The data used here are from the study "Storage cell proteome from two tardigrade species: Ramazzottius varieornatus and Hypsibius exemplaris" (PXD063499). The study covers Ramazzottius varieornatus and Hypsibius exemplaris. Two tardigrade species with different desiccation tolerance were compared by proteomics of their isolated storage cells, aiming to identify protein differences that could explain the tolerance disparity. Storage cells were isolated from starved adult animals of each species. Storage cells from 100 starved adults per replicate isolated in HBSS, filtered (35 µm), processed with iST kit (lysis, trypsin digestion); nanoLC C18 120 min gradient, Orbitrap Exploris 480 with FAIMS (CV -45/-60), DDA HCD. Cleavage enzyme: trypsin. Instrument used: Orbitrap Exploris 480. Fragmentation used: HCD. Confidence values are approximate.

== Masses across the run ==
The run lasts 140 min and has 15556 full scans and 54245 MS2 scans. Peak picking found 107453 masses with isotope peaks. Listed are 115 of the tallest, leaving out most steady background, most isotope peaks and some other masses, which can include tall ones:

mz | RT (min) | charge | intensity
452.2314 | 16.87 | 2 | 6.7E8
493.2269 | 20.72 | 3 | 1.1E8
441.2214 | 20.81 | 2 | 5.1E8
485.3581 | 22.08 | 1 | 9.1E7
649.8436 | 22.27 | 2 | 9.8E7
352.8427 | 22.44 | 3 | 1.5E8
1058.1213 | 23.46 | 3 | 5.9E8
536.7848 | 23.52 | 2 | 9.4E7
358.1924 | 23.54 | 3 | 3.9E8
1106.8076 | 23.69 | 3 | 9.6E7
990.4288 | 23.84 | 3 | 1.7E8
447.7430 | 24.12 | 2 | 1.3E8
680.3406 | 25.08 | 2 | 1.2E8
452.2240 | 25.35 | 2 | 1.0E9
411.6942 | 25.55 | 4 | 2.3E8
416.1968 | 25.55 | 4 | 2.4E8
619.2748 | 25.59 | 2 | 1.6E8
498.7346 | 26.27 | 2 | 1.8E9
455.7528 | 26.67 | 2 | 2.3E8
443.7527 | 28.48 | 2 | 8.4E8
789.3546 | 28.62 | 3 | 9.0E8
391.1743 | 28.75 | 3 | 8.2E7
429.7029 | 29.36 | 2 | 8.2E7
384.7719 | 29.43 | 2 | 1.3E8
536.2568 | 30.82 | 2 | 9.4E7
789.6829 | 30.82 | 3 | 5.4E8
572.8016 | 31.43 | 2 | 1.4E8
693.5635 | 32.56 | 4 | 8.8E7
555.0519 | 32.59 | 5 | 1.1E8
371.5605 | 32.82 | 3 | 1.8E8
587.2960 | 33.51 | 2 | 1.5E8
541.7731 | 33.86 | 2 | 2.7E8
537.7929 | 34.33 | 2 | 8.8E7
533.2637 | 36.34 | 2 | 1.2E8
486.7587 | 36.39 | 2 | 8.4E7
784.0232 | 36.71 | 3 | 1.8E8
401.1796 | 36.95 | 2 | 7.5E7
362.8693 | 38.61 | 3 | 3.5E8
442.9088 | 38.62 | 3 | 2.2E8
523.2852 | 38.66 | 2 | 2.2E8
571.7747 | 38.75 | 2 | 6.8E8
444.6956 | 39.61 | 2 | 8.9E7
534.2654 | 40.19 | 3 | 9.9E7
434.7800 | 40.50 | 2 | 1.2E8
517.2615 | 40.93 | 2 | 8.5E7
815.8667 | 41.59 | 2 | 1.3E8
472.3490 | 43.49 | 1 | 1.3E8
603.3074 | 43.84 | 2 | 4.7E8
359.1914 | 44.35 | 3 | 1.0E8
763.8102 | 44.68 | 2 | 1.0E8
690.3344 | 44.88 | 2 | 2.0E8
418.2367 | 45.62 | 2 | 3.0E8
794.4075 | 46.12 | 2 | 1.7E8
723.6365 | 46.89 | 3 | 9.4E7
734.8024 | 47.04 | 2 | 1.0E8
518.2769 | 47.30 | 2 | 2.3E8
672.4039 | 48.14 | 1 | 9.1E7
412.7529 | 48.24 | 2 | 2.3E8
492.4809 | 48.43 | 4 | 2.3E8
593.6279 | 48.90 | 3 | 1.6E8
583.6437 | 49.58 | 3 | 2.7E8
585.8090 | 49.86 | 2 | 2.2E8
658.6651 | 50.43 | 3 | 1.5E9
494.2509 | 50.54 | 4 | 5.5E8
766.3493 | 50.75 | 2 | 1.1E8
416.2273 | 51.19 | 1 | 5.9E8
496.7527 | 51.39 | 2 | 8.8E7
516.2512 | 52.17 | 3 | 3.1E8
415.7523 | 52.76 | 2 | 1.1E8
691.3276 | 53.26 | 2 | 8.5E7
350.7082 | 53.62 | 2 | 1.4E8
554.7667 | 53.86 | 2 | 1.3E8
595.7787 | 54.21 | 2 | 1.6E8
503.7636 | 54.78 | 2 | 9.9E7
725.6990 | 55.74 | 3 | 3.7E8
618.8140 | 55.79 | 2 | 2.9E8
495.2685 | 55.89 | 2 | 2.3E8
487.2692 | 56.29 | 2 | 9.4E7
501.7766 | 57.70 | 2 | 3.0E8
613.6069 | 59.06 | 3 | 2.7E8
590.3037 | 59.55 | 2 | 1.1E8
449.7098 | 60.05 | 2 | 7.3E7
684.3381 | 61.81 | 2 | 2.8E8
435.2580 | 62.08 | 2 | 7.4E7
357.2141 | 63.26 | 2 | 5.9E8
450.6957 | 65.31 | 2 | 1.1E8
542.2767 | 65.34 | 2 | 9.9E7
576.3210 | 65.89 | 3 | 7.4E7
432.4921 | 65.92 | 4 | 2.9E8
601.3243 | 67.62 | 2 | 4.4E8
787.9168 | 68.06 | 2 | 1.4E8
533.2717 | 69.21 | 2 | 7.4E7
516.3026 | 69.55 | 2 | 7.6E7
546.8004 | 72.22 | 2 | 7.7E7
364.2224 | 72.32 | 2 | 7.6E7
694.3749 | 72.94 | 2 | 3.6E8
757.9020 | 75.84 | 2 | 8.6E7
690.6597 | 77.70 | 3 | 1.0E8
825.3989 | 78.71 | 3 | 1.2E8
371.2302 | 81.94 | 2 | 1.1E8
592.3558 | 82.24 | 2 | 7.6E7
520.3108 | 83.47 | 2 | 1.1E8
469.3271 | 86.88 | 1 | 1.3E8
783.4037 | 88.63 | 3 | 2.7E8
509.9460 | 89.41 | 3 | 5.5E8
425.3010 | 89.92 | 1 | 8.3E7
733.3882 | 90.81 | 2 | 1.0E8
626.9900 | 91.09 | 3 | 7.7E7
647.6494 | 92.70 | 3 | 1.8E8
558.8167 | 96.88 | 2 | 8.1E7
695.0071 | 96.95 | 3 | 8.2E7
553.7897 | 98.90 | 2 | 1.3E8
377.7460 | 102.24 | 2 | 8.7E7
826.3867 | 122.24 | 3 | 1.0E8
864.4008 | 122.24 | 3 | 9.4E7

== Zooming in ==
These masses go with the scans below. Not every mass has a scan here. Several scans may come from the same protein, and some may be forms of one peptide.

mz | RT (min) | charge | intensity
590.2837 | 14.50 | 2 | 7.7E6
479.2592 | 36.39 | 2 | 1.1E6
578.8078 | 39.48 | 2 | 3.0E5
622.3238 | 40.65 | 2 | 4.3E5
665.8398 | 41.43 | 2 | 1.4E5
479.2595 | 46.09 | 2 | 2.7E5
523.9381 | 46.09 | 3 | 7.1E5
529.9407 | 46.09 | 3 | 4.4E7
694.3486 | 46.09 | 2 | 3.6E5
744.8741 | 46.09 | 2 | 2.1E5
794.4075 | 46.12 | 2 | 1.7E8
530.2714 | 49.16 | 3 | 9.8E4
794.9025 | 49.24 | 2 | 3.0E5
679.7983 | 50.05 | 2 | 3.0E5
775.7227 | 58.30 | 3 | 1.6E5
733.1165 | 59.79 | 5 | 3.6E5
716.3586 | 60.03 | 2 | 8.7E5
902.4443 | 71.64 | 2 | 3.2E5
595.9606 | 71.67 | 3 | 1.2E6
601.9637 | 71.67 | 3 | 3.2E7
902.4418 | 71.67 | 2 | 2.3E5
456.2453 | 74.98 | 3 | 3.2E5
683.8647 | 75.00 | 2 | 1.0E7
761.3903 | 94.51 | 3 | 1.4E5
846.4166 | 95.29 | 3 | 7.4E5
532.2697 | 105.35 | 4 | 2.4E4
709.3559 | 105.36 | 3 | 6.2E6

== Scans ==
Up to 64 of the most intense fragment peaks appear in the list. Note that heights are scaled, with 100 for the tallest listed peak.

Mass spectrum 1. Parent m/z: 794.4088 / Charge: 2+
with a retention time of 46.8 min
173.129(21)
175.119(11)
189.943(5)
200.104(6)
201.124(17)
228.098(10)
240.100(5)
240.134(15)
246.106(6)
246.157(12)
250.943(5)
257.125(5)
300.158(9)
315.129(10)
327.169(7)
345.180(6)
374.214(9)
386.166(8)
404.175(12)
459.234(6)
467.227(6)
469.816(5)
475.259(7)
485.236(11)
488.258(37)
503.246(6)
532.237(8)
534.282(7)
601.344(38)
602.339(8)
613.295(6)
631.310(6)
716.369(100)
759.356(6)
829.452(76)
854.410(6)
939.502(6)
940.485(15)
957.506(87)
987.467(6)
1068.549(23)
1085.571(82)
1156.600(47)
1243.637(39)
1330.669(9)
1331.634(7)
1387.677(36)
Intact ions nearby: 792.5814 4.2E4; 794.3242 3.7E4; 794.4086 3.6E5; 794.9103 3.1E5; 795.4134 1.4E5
Fragment assignments: 173.129 -> a2, 175.119 -> y1, 200.104 -> internal AQ, 201.124 -> b2, 228.098 -> internal TGS-H2O, 240.134 -> b3-H2O, 246.106 -> internal TGS, 246.157 -> y2, 257.125 -> internal QQ, 327.169 -> b4-H2O, 345.180 -> b4, 374.214 -> y3, 485.236 -> b6-H2O, 488.258 -> y4, 503.246 -> b6, 534.282 -> y9-H2O²⁺, 601.344 -> y5, 613.295 -> b7-H2O, 631.310 -> b7, 716.369 -> y6, 759.356 -> b8, 829.452 -> y7, 939.502 -> y8-H2O, 940.485 -> y8-NH3, 957.506 -> y8, 987.467 -> b10, 1068.549 -> y9-NH3, 1085.571 -> y9, 1156.600 -> y10, 1243.637 -> y11, 1330.669 -> y12, 1387.677 -> y13
Sequence: VTGSSAQQIDINQAR
Confidence: secure, 99%

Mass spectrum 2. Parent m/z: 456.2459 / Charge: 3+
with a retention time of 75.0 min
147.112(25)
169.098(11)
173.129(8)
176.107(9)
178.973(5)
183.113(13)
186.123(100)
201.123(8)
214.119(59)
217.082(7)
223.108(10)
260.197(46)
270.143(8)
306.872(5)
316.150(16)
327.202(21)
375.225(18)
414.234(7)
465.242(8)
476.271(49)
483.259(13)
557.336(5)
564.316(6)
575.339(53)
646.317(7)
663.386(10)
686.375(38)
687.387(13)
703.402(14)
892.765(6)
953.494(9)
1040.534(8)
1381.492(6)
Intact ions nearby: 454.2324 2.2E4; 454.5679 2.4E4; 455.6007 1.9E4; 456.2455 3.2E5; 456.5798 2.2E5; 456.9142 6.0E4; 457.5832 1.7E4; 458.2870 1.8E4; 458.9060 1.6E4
Fragment assignments: 147.112 -> y1, 173.129 -> internal LS-CO, 183.113 -> internal LS-H2O, 186.123 -> a2, 201.123 -> internal LS, 214.119 -> b2, 217.082 -> internal TD, 260.197 -> y2, 316.150 -> internal VTD, 327.202 -> b3, 375.225 -> y3, 414.234 -> b4, 476.271 -> y4, 483.259 -> b5-H2O, 575.339 -> y5, 646.317 -> b6-H2O, 686.375 -> y6-NH3, 703.402 -> y6, 953.494 -> y8, 1040.534 -> y9
Sequence: NVLSSYQVTDLK
Confidence: secure, 99%

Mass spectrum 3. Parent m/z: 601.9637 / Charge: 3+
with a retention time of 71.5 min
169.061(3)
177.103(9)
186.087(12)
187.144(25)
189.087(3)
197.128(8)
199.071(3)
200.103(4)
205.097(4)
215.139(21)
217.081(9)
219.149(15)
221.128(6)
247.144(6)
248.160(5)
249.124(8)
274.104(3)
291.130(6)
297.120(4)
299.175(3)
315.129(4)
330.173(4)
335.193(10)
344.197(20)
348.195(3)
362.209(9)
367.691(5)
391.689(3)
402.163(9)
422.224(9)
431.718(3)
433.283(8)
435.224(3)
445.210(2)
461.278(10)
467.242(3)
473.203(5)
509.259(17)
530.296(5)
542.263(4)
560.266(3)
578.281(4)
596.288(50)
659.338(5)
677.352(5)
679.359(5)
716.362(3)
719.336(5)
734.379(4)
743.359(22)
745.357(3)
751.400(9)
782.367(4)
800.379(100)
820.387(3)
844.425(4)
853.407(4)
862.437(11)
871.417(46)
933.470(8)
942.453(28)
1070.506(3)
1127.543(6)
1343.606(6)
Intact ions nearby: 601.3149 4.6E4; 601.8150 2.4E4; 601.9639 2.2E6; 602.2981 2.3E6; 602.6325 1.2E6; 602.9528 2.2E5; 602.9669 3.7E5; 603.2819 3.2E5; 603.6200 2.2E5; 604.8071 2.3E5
Fragment assignments: 177.103 -> internal GF-CO, 186.087 -> internal GQ, 187.144 -> a2, 189.087 -> internal ST, 197.128 -> b2-H2O, 199.071 -> internal SE-H2O, 200.103 -> internal QA, 205.097 -> internal GF, 215.139 -> b2, 217.081 -> internal SE, 219.149 -> internal FV-CO, 221.128 -> internal TF-CO, 247.144 -> internal FV, 248.160 -> y2, 249.124 -> internal TF, 274.104 -> internal SEG, 297.120 -> internal EGQ-H2O, 315.129 -> internal EGQ, 335.193 -> y3, 344.197 -> b3-H2O, 348.195 -> internal TFV, 362.209 -> b3, 391.689 -> y8-H2O²⁺, 402.163 -> internal SEGQ, 422.224 -> y4, 433.283 -> a4, 435.224 -> internal TFVS, 461.278 -> b4, 509.259 -> y5, 530.296 -> b5-H2O, 578.281 -> y6-H2O, 596.288 -> y6, 659.338 -> b6-H2O, 677.352 -> b6, 716.362 -> b7-H2O, 734.379 -> b7, 743.359 -> y7, 782.367 -> y8-H2O, 800.379 -> y8, 844.425 -> b8-H2O, 853.407 -> y9-H2O, 862.437 -> b8, 871.417 -> y9, 933.470 -> b9, 942.453 -> y10, 1070.506 -> y11, 1127.543 -> y12, 1343.606 -> y14
Sequence: ITFVSEGQAAGFSSSSTK
Confidence: secure, 99%

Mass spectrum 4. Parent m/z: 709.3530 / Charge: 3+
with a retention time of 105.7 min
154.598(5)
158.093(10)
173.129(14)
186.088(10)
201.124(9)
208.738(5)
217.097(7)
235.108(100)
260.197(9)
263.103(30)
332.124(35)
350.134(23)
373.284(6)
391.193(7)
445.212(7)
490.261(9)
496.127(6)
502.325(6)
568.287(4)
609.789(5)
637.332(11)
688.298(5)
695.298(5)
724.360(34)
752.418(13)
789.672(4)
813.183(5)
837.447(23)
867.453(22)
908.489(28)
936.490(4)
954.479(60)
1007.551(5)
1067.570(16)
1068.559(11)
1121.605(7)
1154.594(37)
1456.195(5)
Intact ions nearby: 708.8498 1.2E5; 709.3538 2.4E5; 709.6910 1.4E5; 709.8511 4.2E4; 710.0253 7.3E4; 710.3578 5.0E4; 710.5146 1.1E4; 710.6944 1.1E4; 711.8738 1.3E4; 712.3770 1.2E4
Fragment assignments: 158.093 -> a2, 186.088 -> b2, 391.193 -> y3, 490.261 -> y4, 637.332 -> y5, 688.298 -> b6-NH3, 724.360 -> y6, 837.447 -> y7, 908.489 -> y8, 1007.551 -> y9, 1121.605 -> y10
Sequence: NALDQYQATNVAISFVSER
Confidence: secure, 99%

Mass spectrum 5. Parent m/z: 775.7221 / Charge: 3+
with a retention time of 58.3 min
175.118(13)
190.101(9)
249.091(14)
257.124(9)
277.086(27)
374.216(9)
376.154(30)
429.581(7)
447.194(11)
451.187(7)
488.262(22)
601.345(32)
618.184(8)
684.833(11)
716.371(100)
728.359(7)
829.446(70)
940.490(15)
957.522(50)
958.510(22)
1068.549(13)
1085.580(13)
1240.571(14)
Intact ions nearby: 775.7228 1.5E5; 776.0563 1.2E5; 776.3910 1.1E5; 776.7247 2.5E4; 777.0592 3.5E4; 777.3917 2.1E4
Compared with scan 1, the neutral mass is about 737.34 Da heavier. Recurring here: scan 1's y1, y3, y4, y5, y6, y7, y8 and y9. Shifted by that mass: that scan's b6 to 1240.571 (b12 here).
Fragment assignments: 175.118 -> y1, 249.091 -> a2, 257.124 -> internal QQ, 277.086 -> b2, 374.216 -> y3, 376.154 -> b3, 447.194 -> b4, 488.262 -> y4, 601.345 -> y5, 684.833 -> b13²⁺, 716.371 -> y6, 829.446 -> y7, 940.490 -> y8-NH3, 957.522 -> y8, 1068.549 -> y9-NH3, 1085.580 -> y9, 1240.571 -> b12
Sequence: M[Oxidation]EVAYKVTGSSAQQIDINQAR
Confidence: secure, 99%

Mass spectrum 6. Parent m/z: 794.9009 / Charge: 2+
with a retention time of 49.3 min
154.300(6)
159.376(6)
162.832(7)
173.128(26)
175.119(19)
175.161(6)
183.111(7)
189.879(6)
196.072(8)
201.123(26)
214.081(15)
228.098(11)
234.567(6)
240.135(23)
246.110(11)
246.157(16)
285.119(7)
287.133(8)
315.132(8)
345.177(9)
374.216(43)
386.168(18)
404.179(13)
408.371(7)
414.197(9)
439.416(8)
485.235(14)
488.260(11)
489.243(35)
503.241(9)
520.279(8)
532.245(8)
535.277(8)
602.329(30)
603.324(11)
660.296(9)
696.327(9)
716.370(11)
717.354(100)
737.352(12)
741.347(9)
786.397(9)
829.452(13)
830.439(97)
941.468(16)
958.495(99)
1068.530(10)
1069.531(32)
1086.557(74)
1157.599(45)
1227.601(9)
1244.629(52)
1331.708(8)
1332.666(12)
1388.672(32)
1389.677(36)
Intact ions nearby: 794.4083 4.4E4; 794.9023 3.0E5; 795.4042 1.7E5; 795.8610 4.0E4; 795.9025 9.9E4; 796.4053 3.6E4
Compared with scan 1, this peptide measures about 0.98 Da heavier. Recurring here: scan 1's b2, b4, b6, y1, y2 and y3. Moved by the same mass: scan 1's y4 to 489.243, y5 to 602.329, y6 to 717.354, y7 to 830.439, y8 to 958.495.
Fragment assignments: 173.128 -> a2, 175.119 -> y1, 183.111 -> b2-H2O, 201.123 -> b2, 228.098 -> internal TGS-H2O, 240.135 -> b3-H2O, 246.110 -> internal TGS, 246.157 -> y2, 287.133 -> internal SAQ, 315.132 -> internal N[Deamidated]QA, 345.177 -> b4, 374.216 -> y3, 414.197 -> b5-H2O, 485.235 -> b6-H2O, 489.243 -> y4, 503.241 -> b6, 535.277 -> y9-NH3²⁺, 602.329 -> y5, 717.354 -> y6, 741.347 -> b8-H2O, 786.397 -> prec-NH3²⁺, 830.439 -> y7, 941.468 -> y8-NH3, 958.495 -> y8, 1068.530 -> y9-H2O, 1069.531 -> y9-NH3, 1086.557 -> y9, 1157.599 -> y10, 1227.601 -> y11-NH3, 1244.629 -> y11, 1388.672 -> y13, 1389.677 -> y13 iso1
Sequence: VTGSSAQQIDIN[Deamidated]QAR
Confidence: probable, 95%

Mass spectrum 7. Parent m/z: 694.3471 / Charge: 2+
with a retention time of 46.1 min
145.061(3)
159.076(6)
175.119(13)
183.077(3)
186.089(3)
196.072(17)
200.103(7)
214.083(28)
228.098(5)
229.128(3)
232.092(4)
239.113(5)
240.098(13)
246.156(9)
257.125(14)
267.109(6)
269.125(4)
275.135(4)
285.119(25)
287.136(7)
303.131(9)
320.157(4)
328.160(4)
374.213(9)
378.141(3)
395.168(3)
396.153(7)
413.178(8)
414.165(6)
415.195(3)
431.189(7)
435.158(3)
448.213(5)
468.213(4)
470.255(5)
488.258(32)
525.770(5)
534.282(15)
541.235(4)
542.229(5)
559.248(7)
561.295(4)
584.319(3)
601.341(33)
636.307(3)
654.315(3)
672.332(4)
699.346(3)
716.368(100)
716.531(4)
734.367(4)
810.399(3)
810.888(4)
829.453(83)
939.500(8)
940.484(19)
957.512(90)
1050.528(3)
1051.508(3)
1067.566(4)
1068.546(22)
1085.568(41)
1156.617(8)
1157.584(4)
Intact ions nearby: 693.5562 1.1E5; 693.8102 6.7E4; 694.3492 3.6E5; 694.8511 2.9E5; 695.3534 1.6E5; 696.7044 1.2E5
Against scan 1, the neutral mass is about 200.12 Da lighter. The two peak together, so the shorter may have broken off the longer in the ion source. Shared peaks include scan 1's y3, y4, y5, y6, y7, y8, y9 and y10. Shifted by that mass: that scan's b4 to 145.061 (b2 here), b6 to 303.131 (b4 here), b7 to 431.189 (b5 here).
Fragment assignments: 145.061 -> b2, 159.076 -> internal SA, 175.119 -> y1, 200.103 -> internal AQ, 214.083 -> b3-H2O, 229.128 -> y2-NH3, 232.092 -> b3, 246.156 -> y2, 257.125 -> internal QQ, 269.125 -> internal SAQ-H2O, 275.135 -> a4, 285.119 -> b4-H2O, 287.136 -> internal SAQ, 303.131 -> b4, 328.160 -> internal AQQ, 374.213 -> y3, 413.178 -> b5-H2O, 414.165 -> b5-NH3, 415.195 -> internal SAQQ, 431.189 -> b5, 470.255 -> y8-H2O²⁺, 488.258 -> y4, 534.282 -> y9-H2O²⁺, 541.235 -> b6-H2O, 559.248 -> b6, 584.319 -> y5-NH3, 601.341 -> y5, 654.315 -> b7-H2O, 672.332 -> b7, 699.346 -> y6-NH3, 716.368 -> y6, 829.453 -> y7, 939.500 -> y8-H2O, 940.484 -> y8-NH3, 957.512 -> y8, 1067.566 -> y9-H2O, 1068.546 -> y9-NH3, 1085.568 -> y9, 1156.617 -> y10
Sequence: GSSAQQIDINQAR
Confidence: secure, 99%

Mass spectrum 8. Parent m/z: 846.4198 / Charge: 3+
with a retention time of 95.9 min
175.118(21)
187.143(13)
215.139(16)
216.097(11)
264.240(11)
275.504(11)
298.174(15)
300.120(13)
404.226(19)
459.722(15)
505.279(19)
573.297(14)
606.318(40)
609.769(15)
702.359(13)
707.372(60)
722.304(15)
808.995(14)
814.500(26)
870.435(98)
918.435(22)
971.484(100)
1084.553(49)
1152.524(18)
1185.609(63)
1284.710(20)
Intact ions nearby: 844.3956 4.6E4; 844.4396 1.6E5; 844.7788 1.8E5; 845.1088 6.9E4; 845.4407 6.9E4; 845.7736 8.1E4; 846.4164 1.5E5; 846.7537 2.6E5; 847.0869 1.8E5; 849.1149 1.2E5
Fragment assignments: 175.118 -> y1, 187.143 -> internal TI-CO, 215.139 -> internal TI, 216.097 -> b2, 404.226 -> y3, 505.279 -> y4, 606.318 -> y5, 707.372 -> y6, 722.304 -> b7, 870.435 -> y7, 918.435 -> b9-H2O, 971.484 -> y8, 1084.553 -> y9, 1152.524 -> b11, 1185.609 -> y10
Sequence: QSSGQSFTITDTVTLTYTTTTQR
Confidence: secure, 99%

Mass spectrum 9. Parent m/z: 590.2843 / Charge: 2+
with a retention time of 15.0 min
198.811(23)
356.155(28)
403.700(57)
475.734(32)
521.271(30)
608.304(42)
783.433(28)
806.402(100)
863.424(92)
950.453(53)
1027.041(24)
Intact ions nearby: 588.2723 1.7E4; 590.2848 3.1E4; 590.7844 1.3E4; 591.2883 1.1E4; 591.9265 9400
Fragment assignments: 356.155 -> b5-H2O, 403.700 -> y8²⁺, 475.734 -> y10²⁺, 521.271 -> y5, 608.304 -> y6, 806.402 -> y8, 863.424 -> y9, 950.453 -> y10
Sequence: AGTSGPTSTGTSR
Confidence: probable, 90%

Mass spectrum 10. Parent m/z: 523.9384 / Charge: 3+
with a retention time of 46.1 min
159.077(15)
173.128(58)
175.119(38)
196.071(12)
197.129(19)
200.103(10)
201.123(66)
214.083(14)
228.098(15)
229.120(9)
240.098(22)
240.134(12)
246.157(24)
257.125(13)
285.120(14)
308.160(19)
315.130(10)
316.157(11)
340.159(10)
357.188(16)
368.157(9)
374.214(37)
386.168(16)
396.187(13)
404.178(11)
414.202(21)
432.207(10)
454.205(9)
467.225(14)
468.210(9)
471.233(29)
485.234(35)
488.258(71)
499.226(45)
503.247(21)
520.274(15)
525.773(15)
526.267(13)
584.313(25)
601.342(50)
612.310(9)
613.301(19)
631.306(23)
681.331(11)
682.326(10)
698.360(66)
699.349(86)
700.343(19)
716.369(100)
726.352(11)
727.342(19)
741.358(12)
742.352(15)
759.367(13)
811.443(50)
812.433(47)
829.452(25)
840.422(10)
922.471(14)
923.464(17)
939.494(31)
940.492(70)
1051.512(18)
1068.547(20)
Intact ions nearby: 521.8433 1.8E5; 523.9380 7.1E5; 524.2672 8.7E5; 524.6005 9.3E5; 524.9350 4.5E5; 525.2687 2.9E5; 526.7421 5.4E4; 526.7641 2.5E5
Fragment assignments: -
Sequence: unidentified

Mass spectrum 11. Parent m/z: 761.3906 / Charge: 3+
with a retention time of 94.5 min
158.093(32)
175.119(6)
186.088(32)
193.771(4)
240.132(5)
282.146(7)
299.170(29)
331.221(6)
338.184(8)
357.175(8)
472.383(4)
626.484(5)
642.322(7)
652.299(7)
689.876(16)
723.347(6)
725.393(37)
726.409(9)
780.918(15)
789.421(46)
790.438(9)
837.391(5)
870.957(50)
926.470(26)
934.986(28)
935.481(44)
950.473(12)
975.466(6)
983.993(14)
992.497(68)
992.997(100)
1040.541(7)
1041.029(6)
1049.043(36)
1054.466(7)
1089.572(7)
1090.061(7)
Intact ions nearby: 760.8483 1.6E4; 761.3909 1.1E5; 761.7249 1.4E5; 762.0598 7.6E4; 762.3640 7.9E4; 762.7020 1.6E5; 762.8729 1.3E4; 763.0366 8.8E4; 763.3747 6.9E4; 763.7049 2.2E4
Fragment assignments: 158.093 -> a2, 175.119 -> y1, 186.088 -> b2, 282.146 -> b3-NH3, 299.170 -> b3, 331.221 -> y2, 357.175 -> internal LDQ, 689.876 -> y12²⁺, 725.393 -> y13²⁺, 780.918 -> y14-NH3²⁺, 789.421 -> y14²⁺, 870.957 -> y15²⁺, 926.470 -> y16-NH3²⁺, 934.986 -> y16²⁺, 935.481 -> y16²⁺ iso1, 983.993 -> y17-NH3²⁺, 992.497 -> y17²⁺, 992.997 -> y17²⁺ iso1, 1049.043 -> y18²⁺
Sequence: NALDQYQATNVAISFVSERR
Confidence: probable, 90%

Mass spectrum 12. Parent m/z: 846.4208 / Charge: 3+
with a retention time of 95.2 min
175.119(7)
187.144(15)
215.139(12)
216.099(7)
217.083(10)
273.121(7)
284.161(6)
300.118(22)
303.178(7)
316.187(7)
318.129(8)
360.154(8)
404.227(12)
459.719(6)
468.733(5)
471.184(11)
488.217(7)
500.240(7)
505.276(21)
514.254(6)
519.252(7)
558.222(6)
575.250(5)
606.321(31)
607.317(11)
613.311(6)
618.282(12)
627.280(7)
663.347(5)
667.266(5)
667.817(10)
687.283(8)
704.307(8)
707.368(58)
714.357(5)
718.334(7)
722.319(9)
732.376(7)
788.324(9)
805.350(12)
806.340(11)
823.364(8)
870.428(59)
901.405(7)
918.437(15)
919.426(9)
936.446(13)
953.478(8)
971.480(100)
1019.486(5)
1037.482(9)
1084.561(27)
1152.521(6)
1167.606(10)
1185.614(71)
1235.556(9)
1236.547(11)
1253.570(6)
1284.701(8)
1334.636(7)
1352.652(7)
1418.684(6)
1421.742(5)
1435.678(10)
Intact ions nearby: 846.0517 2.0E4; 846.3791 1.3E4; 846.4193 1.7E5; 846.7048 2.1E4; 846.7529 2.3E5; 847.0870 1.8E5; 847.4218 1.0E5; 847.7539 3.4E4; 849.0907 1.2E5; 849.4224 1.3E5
Same precursor as scan 8. Recurring here: that scan's y3, y4, y5, y6, y7, y8, y9 and y10.
Fragment assignments: 175.119 -> y1, 187.144 -> internal TI-CO, 215.139 -> internal TI, 216.099 -> b2, 217.083 -> internal TD, 273.121 -> internal SGQ, 300.118 -> internal TDT-H2O, 303.178 -> y2, 316.187 -> internal TIT, 318.129 -> internal TDT, 360.154 -> b4, 404.227 -> y3, 471.184 -> b5-NH3, 488.217 -> b5, 505.276 -> y4, 558.222 -> b6-NH3, 575.250 -> b6, 606.321 -> y5, 704.307 -> b7-H2O, 707.368 -> y6, 722.319 -> b7, 805.350 -> b8-H2O, 806.340 -> b8-NH3, 823.364 -> b8, 870.428 -> y7, 918.437 -> b9-H2O, 919.426 -> b9-NH3, 936.446 -> b9, 953.478 -> y8-H2O, 971.480 -> y8, 1019.486 -> b10-H2O, 1037.482 -> b10, 1084.561 -> y9, 1152.521 -> b11, 1167.606 -> y10-H2O, 1185.614 -> y10, 1235.556 -> b12-H2O, 1236.547 -> b12-NH3, 1253.570 -> b12, 1284.701 -> y11, 1334.636 -> b13-H2O, 1352.652 -> b13, 1435.678 -> b14-H2O
Sequence: QSSGQSFTITDTVTLTYTTTTQR
Confidence: secure, 99%

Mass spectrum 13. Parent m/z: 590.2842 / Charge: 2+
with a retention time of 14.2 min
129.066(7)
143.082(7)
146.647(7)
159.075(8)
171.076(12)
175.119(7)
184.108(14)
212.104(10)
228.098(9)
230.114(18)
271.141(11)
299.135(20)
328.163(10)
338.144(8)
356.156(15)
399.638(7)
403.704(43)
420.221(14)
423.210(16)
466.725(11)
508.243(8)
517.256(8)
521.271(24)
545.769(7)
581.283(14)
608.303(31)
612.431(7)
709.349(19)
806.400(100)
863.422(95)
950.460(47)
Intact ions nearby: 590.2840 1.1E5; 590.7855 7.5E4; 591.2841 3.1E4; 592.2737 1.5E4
The same precursor as scan 9. The peaks in common include that scan's y5, y6, y8, y8²⁺, y9 and y10.
Fragment assignments: 129.066 -> b2, 159.075 -> internal GT, 175.119 -> y1, 212.104 -> b3-H2O, 230.114 -> b3, 299.135 -> b4-H2O, 356.156 -> b5-H2O, 403.704 -> y8²⁺, 420.221 -> y4, 423.210 -> y9-H2O²⁺, 466.725 -> y10-H2O²⁺, 517.256 -> y11-H2O²⁺, 521.271 -> y5, 581.283 -> prec-H2O²⁺, 608.303 -> y6, 709.349 -> y7, 806.400 -> y8, 863.422 -> y9, 950.460 -> y10
Sequence: AGTSGPTSTGTSR
Confidence: secure, 99%

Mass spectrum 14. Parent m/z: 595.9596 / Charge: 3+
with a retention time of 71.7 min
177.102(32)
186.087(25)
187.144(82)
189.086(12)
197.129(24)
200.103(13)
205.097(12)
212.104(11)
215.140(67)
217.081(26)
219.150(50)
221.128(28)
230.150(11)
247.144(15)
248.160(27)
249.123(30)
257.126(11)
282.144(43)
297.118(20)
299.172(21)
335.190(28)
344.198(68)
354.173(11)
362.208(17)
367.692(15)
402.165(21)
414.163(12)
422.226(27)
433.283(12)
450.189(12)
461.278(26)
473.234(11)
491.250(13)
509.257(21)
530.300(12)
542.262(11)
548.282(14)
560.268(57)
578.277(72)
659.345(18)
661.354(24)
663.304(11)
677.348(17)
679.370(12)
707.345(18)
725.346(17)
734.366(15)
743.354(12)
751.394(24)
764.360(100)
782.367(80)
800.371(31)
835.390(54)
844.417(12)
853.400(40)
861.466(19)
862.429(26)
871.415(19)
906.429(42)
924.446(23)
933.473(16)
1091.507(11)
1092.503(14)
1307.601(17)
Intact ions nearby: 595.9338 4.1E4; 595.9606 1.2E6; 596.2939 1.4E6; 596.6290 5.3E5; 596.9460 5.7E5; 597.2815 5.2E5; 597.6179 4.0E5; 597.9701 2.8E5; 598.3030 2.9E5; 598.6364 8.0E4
Fragment assignments: -
Sequence: none found

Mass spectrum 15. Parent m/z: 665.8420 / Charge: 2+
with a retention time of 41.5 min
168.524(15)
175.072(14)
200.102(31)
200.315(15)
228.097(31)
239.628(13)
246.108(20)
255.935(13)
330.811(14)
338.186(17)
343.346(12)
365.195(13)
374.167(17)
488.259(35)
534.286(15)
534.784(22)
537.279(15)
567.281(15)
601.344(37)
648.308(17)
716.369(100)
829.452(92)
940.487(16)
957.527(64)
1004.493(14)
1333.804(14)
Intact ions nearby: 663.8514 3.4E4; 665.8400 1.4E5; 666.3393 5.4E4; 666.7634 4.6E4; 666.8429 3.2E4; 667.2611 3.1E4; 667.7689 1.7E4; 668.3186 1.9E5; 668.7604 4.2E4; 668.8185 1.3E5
Against scan 7, this peptide measures about 57.01 Da lighter. The peaks in common include scan 7's y4, y5, y6 and y7.
Fragment assignments: 175.072 -> b2, 200.102 -> internal AQ, 228.097 -> b3-H2O, 246.108 -> b3, 374.167 -> b4, 488.259 -> y4, 534.286 -> y9-H2O²⁺, 601.344 -> y5, 716.369 -> y6, 829.452 -> y7, 940.487 -> y8-NH3
Sequence: SSAQQIDINQAR
Confidence: secure, 99%

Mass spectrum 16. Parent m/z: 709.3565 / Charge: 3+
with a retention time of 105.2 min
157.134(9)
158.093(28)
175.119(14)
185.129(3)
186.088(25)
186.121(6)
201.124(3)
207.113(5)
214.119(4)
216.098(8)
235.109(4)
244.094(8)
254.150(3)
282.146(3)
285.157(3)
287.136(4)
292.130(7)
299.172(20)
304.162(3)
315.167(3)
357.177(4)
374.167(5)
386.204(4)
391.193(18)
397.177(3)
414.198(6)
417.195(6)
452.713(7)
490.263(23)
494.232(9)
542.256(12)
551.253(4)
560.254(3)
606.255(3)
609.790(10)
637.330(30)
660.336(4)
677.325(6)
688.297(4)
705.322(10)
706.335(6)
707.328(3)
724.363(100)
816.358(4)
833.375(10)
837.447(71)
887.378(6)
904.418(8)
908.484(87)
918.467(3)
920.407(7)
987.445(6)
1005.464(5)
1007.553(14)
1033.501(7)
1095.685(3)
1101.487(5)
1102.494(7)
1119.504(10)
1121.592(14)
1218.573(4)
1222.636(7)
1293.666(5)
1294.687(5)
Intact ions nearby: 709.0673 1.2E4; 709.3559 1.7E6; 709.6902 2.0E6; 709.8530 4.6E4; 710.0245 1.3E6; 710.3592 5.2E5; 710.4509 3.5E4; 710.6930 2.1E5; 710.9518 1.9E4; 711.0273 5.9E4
Same precursor as scan 4. Recurring here: that scan's y3, y4, y5, y6, y7, y8, y9 and y10.
Fragment assignments: 157.134 -> internal AL-CO, 158.093 -> a2, 175.119 -> y1, 185.129 -> internal AL, 186.088 -> b2, 201.124 -> internal IS, 207.113 -> internal SF-CO, 214.119 -> internal NV, 216.098 -> internal TN, 235.109 -> internal SF, 244.094 -> internal DQ, 282.146 -> b3-NH3, 285.157 -> internal NVA, 287.136 -> y2-NH3, 292.130 -> internal QY, 299.172 -> b3, 304.162 -> y2, 315.167 -> internal TNV, 357.177 -> internal LDQ, 374.167 -> y3-NH3, 386.204 -> a4, 391.193 -> y3, 414.198 -> b4, 490.263 -> y4, 542.256 -> b5, 637.330 -> y5, 677.325 -> a6, 688.297 -> b6-NH3, 705.322 -> b6, 724.363 -> y6, 816.358 -> b7-NH3, 833.375 -> b7, 837.447 -> y7, 904.418 -> b8, 908.484 -> y8, 987.445 -> b9-H2O, 1005.464 -> b9, 1007.553 -> y9, 1101.487 -> b10-H2O, 1119.504 -> b10, 1121.592 -> y10, 1218.573 -> b11, 1222.636 -> y11
Sequence: NALDQYQATNVAISFVSER
Confidence: secure, 99%

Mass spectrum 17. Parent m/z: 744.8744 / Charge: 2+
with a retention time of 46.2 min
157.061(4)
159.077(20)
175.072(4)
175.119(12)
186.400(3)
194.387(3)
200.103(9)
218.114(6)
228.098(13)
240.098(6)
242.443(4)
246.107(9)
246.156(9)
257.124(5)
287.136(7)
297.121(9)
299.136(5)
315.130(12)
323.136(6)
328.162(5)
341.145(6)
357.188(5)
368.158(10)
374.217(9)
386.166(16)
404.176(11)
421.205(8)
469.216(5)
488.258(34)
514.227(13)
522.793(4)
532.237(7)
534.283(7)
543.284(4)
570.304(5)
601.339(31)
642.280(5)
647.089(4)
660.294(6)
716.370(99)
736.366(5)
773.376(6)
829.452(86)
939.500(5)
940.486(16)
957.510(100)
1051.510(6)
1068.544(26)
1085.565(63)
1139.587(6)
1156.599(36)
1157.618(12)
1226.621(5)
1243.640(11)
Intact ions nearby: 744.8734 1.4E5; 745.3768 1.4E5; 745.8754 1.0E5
Compared with scan 1, the neutral mass is about 99.07 Da lighter. The two peak together, so the shorter may have broken off the longer in the ion source. Recurring here: that scan's y4, y5, y6, y7, y8, y9, y10 and y11. Shifted by that mass: scan 1's b4 to 246.107 (b3 here), b6 to 404.176 (b5 here), b7 to 532.237 (b6 here), b8 to 660.294 (b7 here).
Fragment assignments: 157.061 -> internal SS-H2O, 159.077 -> b2, 175.072 -> internal SS, 175.119 -> y1, 200.103 -> internal AQ, 218.114 -> a3, 228.098 -> b3-H2O, 246.107 -> b3, 246.156 -> y2, 257.124 -> internal QQ, 287.136 -> internal SAQ, 315.130 -> b4-H2O, 328.162 -> internal AQQ, 357.188 -> y3-NH3, 374.217 -> y3, 386.166 -> b5-H2O, 404.176 -> b5, 488.258 -> y4, 514.227 -> b6-H2O, 532.237 -> b6, 534.283 -> y9-H2O²⁺, 543.284 -> y9²⁺, 570.304 -> y10-NH3²⁺, 601.339 -> y5, 642.280 -> b7-H2O, 660.294 -> b7, 716.370 -> y6, 736.366 -> prec-NH3²⁺, 773.376 -> b8, 829.452 -> y7, 939.500 -> y8-H2O, 940.486 -> y8-NH3, 957.510 -> y8, 1068.544 -> y9-NH3, 1085.565 -> y9, 1139.587 -> y10-NH3, 1156.599 -> y10, 1226.621 -> y11-NH3, 1243.640 -> y11
Sequence: TGSSAQQIDINQAR
Confidence: secure, 99%

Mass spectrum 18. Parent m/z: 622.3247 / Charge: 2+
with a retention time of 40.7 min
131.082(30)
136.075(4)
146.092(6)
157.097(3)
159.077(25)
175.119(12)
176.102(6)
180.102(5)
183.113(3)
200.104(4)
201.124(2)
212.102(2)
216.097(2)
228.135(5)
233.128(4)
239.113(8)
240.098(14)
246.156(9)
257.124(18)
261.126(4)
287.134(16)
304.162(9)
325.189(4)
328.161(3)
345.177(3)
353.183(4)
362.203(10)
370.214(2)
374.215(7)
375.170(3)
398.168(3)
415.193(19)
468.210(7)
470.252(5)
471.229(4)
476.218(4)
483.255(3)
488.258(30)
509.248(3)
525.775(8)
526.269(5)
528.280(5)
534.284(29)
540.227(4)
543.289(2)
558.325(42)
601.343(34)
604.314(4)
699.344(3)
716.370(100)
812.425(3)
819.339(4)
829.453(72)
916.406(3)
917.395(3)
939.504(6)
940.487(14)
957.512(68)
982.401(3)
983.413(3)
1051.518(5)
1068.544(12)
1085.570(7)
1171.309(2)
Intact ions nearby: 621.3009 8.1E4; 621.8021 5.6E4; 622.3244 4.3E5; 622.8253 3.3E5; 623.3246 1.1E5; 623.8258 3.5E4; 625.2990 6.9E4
Relative to scan 15, this peptide measures about 87.03 Da lighter. Recurring here: scan 15's y4, y5, y6 and y7. Moved by the same mass: that scan's b3 to 159.077 (b2 here), b4 to 287.134 (b3 here).
Fragment assignments: 131.082 -> a2, 159.077 -> b2, 175.119 -> y1, 200.104 -> internal AQ, 228.135 -> internal IN, 246.156 -> y2, 257.124 -> internal QQ, 287.134 -> b3, 328.161 -> internal AQQ, 374.215 -> y3, 398.168 -> b4-NH3, 415.193 -> b4, 470.252 -> y8-H2O²⁺, 471.229 -> y4-NH3, 488.258 -> y4, 528.280 -> b5, 534.284 -> y9-H2O²⁺, 543.289 -> y9²⁺, 601.343 -> y5, 699.344 -> y6-NH3, 716.370 -> y6, 812.425 -> y7-NH3, 829.453 -> y7, 939.504 -> y8-H2O, 940.487 -> y8-NH3, 957.512 -> y8, 1051.518 -> b10-H2O, 1068.544 -> y9-NH3, 1085.570 -> y9
Sequence: SAQQIDINQAR
Confidence: secure, 99%

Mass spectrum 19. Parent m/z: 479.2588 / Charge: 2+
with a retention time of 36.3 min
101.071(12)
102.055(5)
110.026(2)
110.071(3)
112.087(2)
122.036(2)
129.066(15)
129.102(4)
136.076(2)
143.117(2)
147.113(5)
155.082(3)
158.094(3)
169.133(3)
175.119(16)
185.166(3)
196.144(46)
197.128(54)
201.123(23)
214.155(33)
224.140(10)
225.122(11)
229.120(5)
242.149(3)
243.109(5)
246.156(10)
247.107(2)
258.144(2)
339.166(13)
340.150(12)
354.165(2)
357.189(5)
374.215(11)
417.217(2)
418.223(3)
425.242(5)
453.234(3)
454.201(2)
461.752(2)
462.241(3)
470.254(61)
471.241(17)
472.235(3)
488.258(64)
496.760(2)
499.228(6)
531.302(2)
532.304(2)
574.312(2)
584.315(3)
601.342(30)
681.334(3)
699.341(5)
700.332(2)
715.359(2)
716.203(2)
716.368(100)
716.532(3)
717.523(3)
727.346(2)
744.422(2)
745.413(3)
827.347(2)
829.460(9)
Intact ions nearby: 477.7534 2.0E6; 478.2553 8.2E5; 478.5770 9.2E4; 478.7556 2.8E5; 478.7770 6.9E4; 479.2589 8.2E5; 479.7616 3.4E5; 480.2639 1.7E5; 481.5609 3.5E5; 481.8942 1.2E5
Relative to scan 18, this peptide measures about 286.13 Da lighter. Recurring here: that scan's y1, y2, y3, y4, y5, y6 and y7. Shifted by that mass: that scan's b5 to 242.149 (b2 here).
Fragment assignments: 101.071 -> a1, 112.087 -> immonium R-NH3, 158.094 -> y1-NH3, 175.119 -> y1, 201.123 -> internal ID-CO, 214.155 -> a2, 224.140 -> b2-H2O, 225.122 -> b2-NH3, 229.120 -> internal ID, 242.149 -> b2, 243.109 -> internal NQ, 246.156 -> y2, 339.166 -> b3-H2O, 340.150 -> b3-NH3, 357.189 -> y3-NH3, 374.215 -> y3, 453.234 -> b4-NH3, 488.258 -> y4, 601.342 -> y5, 699.341 -> y6-NH3, 716.368 -> y6, 829.460 -> y7
Sequence: QIDINQAR
Confidence: secure, 99%

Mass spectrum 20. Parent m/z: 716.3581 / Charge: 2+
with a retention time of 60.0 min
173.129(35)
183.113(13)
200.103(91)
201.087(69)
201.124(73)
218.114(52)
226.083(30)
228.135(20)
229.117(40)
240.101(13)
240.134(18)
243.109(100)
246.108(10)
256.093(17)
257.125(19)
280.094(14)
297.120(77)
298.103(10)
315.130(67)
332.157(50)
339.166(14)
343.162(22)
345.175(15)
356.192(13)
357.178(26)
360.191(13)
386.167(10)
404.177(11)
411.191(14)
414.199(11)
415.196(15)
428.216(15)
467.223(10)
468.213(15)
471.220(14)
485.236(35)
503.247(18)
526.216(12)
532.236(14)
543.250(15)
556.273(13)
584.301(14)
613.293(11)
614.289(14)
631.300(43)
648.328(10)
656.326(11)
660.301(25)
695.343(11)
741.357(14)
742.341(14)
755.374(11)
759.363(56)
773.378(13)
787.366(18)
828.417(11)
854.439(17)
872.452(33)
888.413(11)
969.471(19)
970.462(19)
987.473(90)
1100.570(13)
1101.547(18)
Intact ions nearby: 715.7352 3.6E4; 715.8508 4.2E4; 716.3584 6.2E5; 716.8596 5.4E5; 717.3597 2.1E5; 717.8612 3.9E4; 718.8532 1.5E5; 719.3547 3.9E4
Compared with scan 1, this peptide measures about 156.10 Da lighter. Recurring here: that scan's b2, b4, b6, b7, b8 and b10. Shifted by that mass: scan 1's y3 to 218.114 (y2 here), y4 to 332.157 (y3 here).
Fragment assignments: 173.129 -> a2, 183.113 -> b2-H2O, 200.103 -> y2-H2O, 201.087 -> y2-NH3, 201.124 -> b2, 218.114 -> y2, 228.135 -> internal IN, 229.117 -> internal ID, 240.134 -> b3-H2O, 243.109 -> internal NQ, 246.108 -> internal TGS, 257.125 -> internal QQ, 315.130 -> y3-NH3, 332.157 -> y3, 343.162 -> internal DIN, 345.175 -> b4, 356.192 -> internal INQ, 357.178 -> internal QID, 414.199 -> b5-H2O, 415.196 -> internal SAQQ, 428.216 -> y4-NH3, 471.220 -> internal DINQ, 485.236 -> b6-H2O, 503.247 -> b6, 543.250 -> y5-NH3, 613.293 -> b7-H2O, 631.300 -> b7, 656.326 -> y6-NH3, 741.357 -> b8-H2O, 742.341 -> b8-NH3, 759.363 -> b8, 854.439 -> b9-H2O, 872.452 -> b9, 969.471 -> b10-H2O, 970.462 -> b10-NH3, 987.473 -> b10, 1100.570 -> b11
Sequence: VTGSSAQQIDINQA
Confidence: secure, 99%

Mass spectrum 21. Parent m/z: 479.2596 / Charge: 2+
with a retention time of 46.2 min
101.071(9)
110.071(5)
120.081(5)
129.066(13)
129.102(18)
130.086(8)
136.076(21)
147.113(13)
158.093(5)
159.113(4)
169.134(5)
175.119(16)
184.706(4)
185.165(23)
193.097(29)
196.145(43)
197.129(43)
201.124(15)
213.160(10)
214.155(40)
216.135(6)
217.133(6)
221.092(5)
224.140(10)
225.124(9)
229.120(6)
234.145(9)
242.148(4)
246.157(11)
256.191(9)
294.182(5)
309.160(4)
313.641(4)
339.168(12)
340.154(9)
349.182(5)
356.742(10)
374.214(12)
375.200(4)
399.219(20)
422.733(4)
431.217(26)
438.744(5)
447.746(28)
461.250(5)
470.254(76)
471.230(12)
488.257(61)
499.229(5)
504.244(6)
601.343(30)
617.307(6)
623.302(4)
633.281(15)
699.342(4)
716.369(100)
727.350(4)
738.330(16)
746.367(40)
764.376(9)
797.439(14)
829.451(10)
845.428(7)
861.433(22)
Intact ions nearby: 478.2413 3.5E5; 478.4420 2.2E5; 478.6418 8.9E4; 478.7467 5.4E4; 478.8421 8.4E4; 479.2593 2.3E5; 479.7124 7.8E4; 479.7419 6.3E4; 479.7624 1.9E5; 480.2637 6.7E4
The same precursor as scan 19, but 10 min later. Recurring here: scan 19's b2, y1, y2, y3, y4, y5, y6 and y7.
Fragment assignments: 101.071 -> a1, 158.093 -> y1-NH3, 175.119 -> y1, 201.124 -> internal ID-CO, 214.155 -> a2, 224.140 -> b2-H2O, 225.124 -> b2-NH3, 229.120 -> internal ID, 242.148 -> b2, 246.157 -> y2, 339.168 -> b3-H2O, 340.154 -> b3-NH3, 374.214 -> y3, 470.254 -> b4, 471.230 -> y4-NH3, 488.257 -> y4, 601.343 -> y5, 699.342 -> y6-NH3, 716.369 -> y6, 829.451 -> y7
Sequence: QIDINQAR
Confidence: secure, 99%

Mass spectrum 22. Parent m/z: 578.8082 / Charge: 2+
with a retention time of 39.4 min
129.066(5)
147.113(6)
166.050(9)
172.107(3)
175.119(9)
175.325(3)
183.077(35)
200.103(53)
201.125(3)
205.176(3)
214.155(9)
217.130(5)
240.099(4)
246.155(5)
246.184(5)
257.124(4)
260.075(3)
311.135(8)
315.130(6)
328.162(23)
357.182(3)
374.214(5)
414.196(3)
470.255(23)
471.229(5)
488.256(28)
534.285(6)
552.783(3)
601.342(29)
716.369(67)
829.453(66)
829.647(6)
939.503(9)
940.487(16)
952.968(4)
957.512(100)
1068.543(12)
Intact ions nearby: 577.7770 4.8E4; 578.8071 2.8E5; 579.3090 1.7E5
Relative to scan 18, this peptide measures about 87.03 Da lighter. The peaks in common include that scan's y1, y2, y3, y4, y5, y6, y7 and y8. Shifted by that mass: scan 18's b3 to 200.103 (b2 here), b4 to 328.162 (b3 here).
Fragment assignments: 172.107 -> a2, 175.119 -> y1, 183.077 -> b2-NH3, 200.103 -> b2, 246.155 -> y2, 257.124 -> internal QQ, 311.135 -> b3-NH3, 328.162 -> b3, 374.214 -> y3, 470.255 -> y8-H2O²⁺, 471.229 -> y4-NH3, 488.256 -> y4, 534.285 -> y9-H2O²⁺, 601.342 -> y5, 716.369 -> y6, 829.453 -> y7, 939.503 -> y8-H2O, 940.487 -> y8-NH3, 957.512 -> y8, 1068.543 -> y9-NH3
Sequence: AQQIDINQAR
Confidence: secure, 99%

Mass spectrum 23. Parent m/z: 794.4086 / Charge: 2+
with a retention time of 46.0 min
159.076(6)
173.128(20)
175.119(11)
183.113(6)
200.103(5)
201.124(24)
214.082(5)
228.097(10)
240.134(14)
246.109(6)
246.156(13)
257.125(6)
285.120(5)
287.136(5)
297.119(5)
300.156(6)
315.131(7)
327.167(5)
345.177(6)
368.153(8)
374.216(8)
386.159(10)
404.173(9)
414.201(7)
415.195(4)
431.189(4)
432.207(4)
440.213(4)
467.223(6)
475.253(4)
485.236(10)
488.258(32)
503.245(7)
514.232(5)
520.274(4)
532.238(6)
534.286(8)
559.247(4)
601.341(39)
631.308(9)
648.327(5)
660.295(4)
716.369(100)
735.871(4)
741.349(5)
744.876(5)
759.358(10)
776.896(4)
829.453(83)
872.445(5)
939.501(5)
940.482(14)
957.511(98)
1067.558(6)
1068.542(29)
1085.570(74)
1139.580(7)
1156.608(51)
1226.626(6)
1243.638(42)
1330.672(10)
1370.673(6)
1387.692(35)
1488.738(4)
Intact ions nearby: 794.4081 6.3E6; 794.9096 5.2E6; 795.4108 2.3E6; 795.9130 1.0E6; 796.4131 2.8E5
The same precursor as scan 1. Shared peaks include scan 1's y6, y7, y8, y9, y10, y11, y12 and y13.
Fragment assignments: 159.076 -> internal TG, 173.128 -> a2, 175.119 -> y1, 183.113 -> b2-H2O, 200.103 -> internal AQ, 201.124 -> b2, 228.097 -> internal TGS-H2O, 240.134 -> b3-H2O, 246.109 -> internal TGS, 246.156 -> y2, 257.125 -> internal QQ, 287.136 -> internal SAQ, 327.167 -> b4-H2O, 345.177 -> b4, 374.216 -> y3, 414.201 -> b5-H2O, 415.195 -> internal SAQQ, 432.207 -> b5, 475.253 -> a6, 485.236 -> b6-H2O, 488.258 -> y4, 503.245 -> b6, 534.286 -> y9-H2O²⁺, 601.341 -> y5, 631.308 -> b7, 716.369 -> y6, 735.871 -> y14-H2O²⁺, 741.349 -> b8-H2O, 744.876 -> y14²⁺, 759.358 -> b8, 829.453 -> y7, 872.445 -> b9, 939.501 -> y8-H2O, 940.482 -> y8-NH3, 957.511 -> y8, 1067.558 -> y9-H2O, 1068.542 -> y9-NH3, 1085.570 -> y9, 1139.580 -> y10-NH3, 1156.608 -> y10, 1243.638 -> y11, 1330.672 -> y12, 1370.673 -> y13-NH3, 1387.692 -> y13, 1488.738 -> y14
Sequence: VTGSSAQQIDINQAR
Confidence: secure, 99%

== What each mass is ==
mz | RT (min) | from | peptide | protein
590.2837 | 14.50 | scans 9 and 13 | AGTSGPTSTGTSR | SEA domain-containing protein (A0A1D1VXD7)
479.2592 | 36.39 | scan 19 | QIDINQAR | SEA domain-containing protein (A0A1D1VXD7)
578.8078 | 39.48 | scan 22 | AQQIDINQAR | SEA domain-containing protein (A0A1D1VXD7)
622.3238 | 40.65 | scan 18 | SAQQIDINQAR | SEA domain-containing protein (A0A1D1VXD7)
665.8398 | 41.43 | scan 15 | SSAQQIDINQAR | SEA domain-containing protein (A0A1D1VXD7)
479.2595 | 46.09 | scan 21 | QIDINQAR | SEA domain-containing protein (A0A1D1VXD7)
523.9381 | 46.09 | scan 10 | unknown | -
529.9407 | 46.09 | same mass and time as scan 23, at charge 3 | VTGSSAQQIDINQAR | SEA domain-containing protein (A0A1D1VXD7)
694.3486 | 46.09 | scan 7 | GSSAQQIDINQAR | SEA domain-containing protein (A0A1D1VXD7)
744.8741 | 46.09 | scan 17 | TGSSAQQIDINQAR | SEA domain-containing protein (A0A1D1VXD7)
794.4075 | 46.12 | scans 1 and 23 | VTGSSAQQIDINQAR | SEA domain-containing protein (A0A1D1VXD7)
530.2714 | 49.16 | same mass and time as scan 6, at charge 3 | VTGSSAQQIDIN[Deamidated]QAR | SEA domain-containing protein (A0A1D1VXD7)
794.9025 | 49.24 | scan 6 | VTGSSAQQIDIN[Deamidated]QAR | SEA domain-containing protein (A0A1D1VXD7)
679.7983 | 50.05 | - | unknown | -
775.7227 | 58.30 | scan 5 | M[Oxidation]EVAYKVTGSSAQQIDINQAR | SEA domain-containing protein (A0A1D1VXD7)
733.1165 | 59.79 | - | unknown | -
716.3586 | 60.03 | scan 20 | VTGSSAQQIDINQA | SEA domain-containing protein (A0A1D1VXD7)
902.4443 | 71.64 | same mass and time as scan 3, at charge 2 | ITFVSEGQAAGFSSSSTK | SEA domain-containing protein (A0A1D1VXD7)
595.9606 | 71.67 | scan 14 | unknown | -
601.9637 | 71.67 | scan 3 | ITFVSEGQAAGFSSSSTK | SEA domain-containing protein (A0A1D1VXD7)
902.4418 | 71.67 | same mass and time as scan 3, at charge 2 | ITFVSEGQAAGFSSSSTK | SEA domain-containing protein (A0A1D1VXD7)
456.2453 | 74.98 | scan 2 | NVLSSYQVTDLK | SEA domain-containing protein (A0A1D1VXD7)
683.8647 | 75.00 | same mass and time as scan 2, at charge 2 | NVLSSYQVTDLK | SEA domain-containing protein (A0A1D1VXD7)
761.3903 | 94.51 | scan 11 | NALDQYQATNVAISFVSERR | SEA domain-containing protein (A0A1D1VXD7)
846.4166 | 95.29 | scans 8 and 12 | QSSGQSFTITDTVTLTYTTTTQR | SEA domain-containing protein (A0A1D1VXD7)
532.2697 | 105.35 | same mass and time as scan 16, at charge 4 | NALDQYQATNVAISFVSER | SEA domain-containing protein (A0A1D1VXD7)
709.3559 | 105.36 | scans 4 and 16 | NALDQYQATNVAISFVSER | SEA domain-containing protein (A0A1D1VXD7)

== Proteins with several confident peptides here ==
- Scans 1, 2, 3, 4, 5, 6, 7, 8, 9, 11, 12, 13, 15, 16, 17, 18, 19, 20, 21, 22 and 23: 15 peptides of SEA domain-containing protein (RvY_16129-2, A0A1D1VXD7). These scans cover residues 58-111, 163-185 and 198-227 of its 931 residues.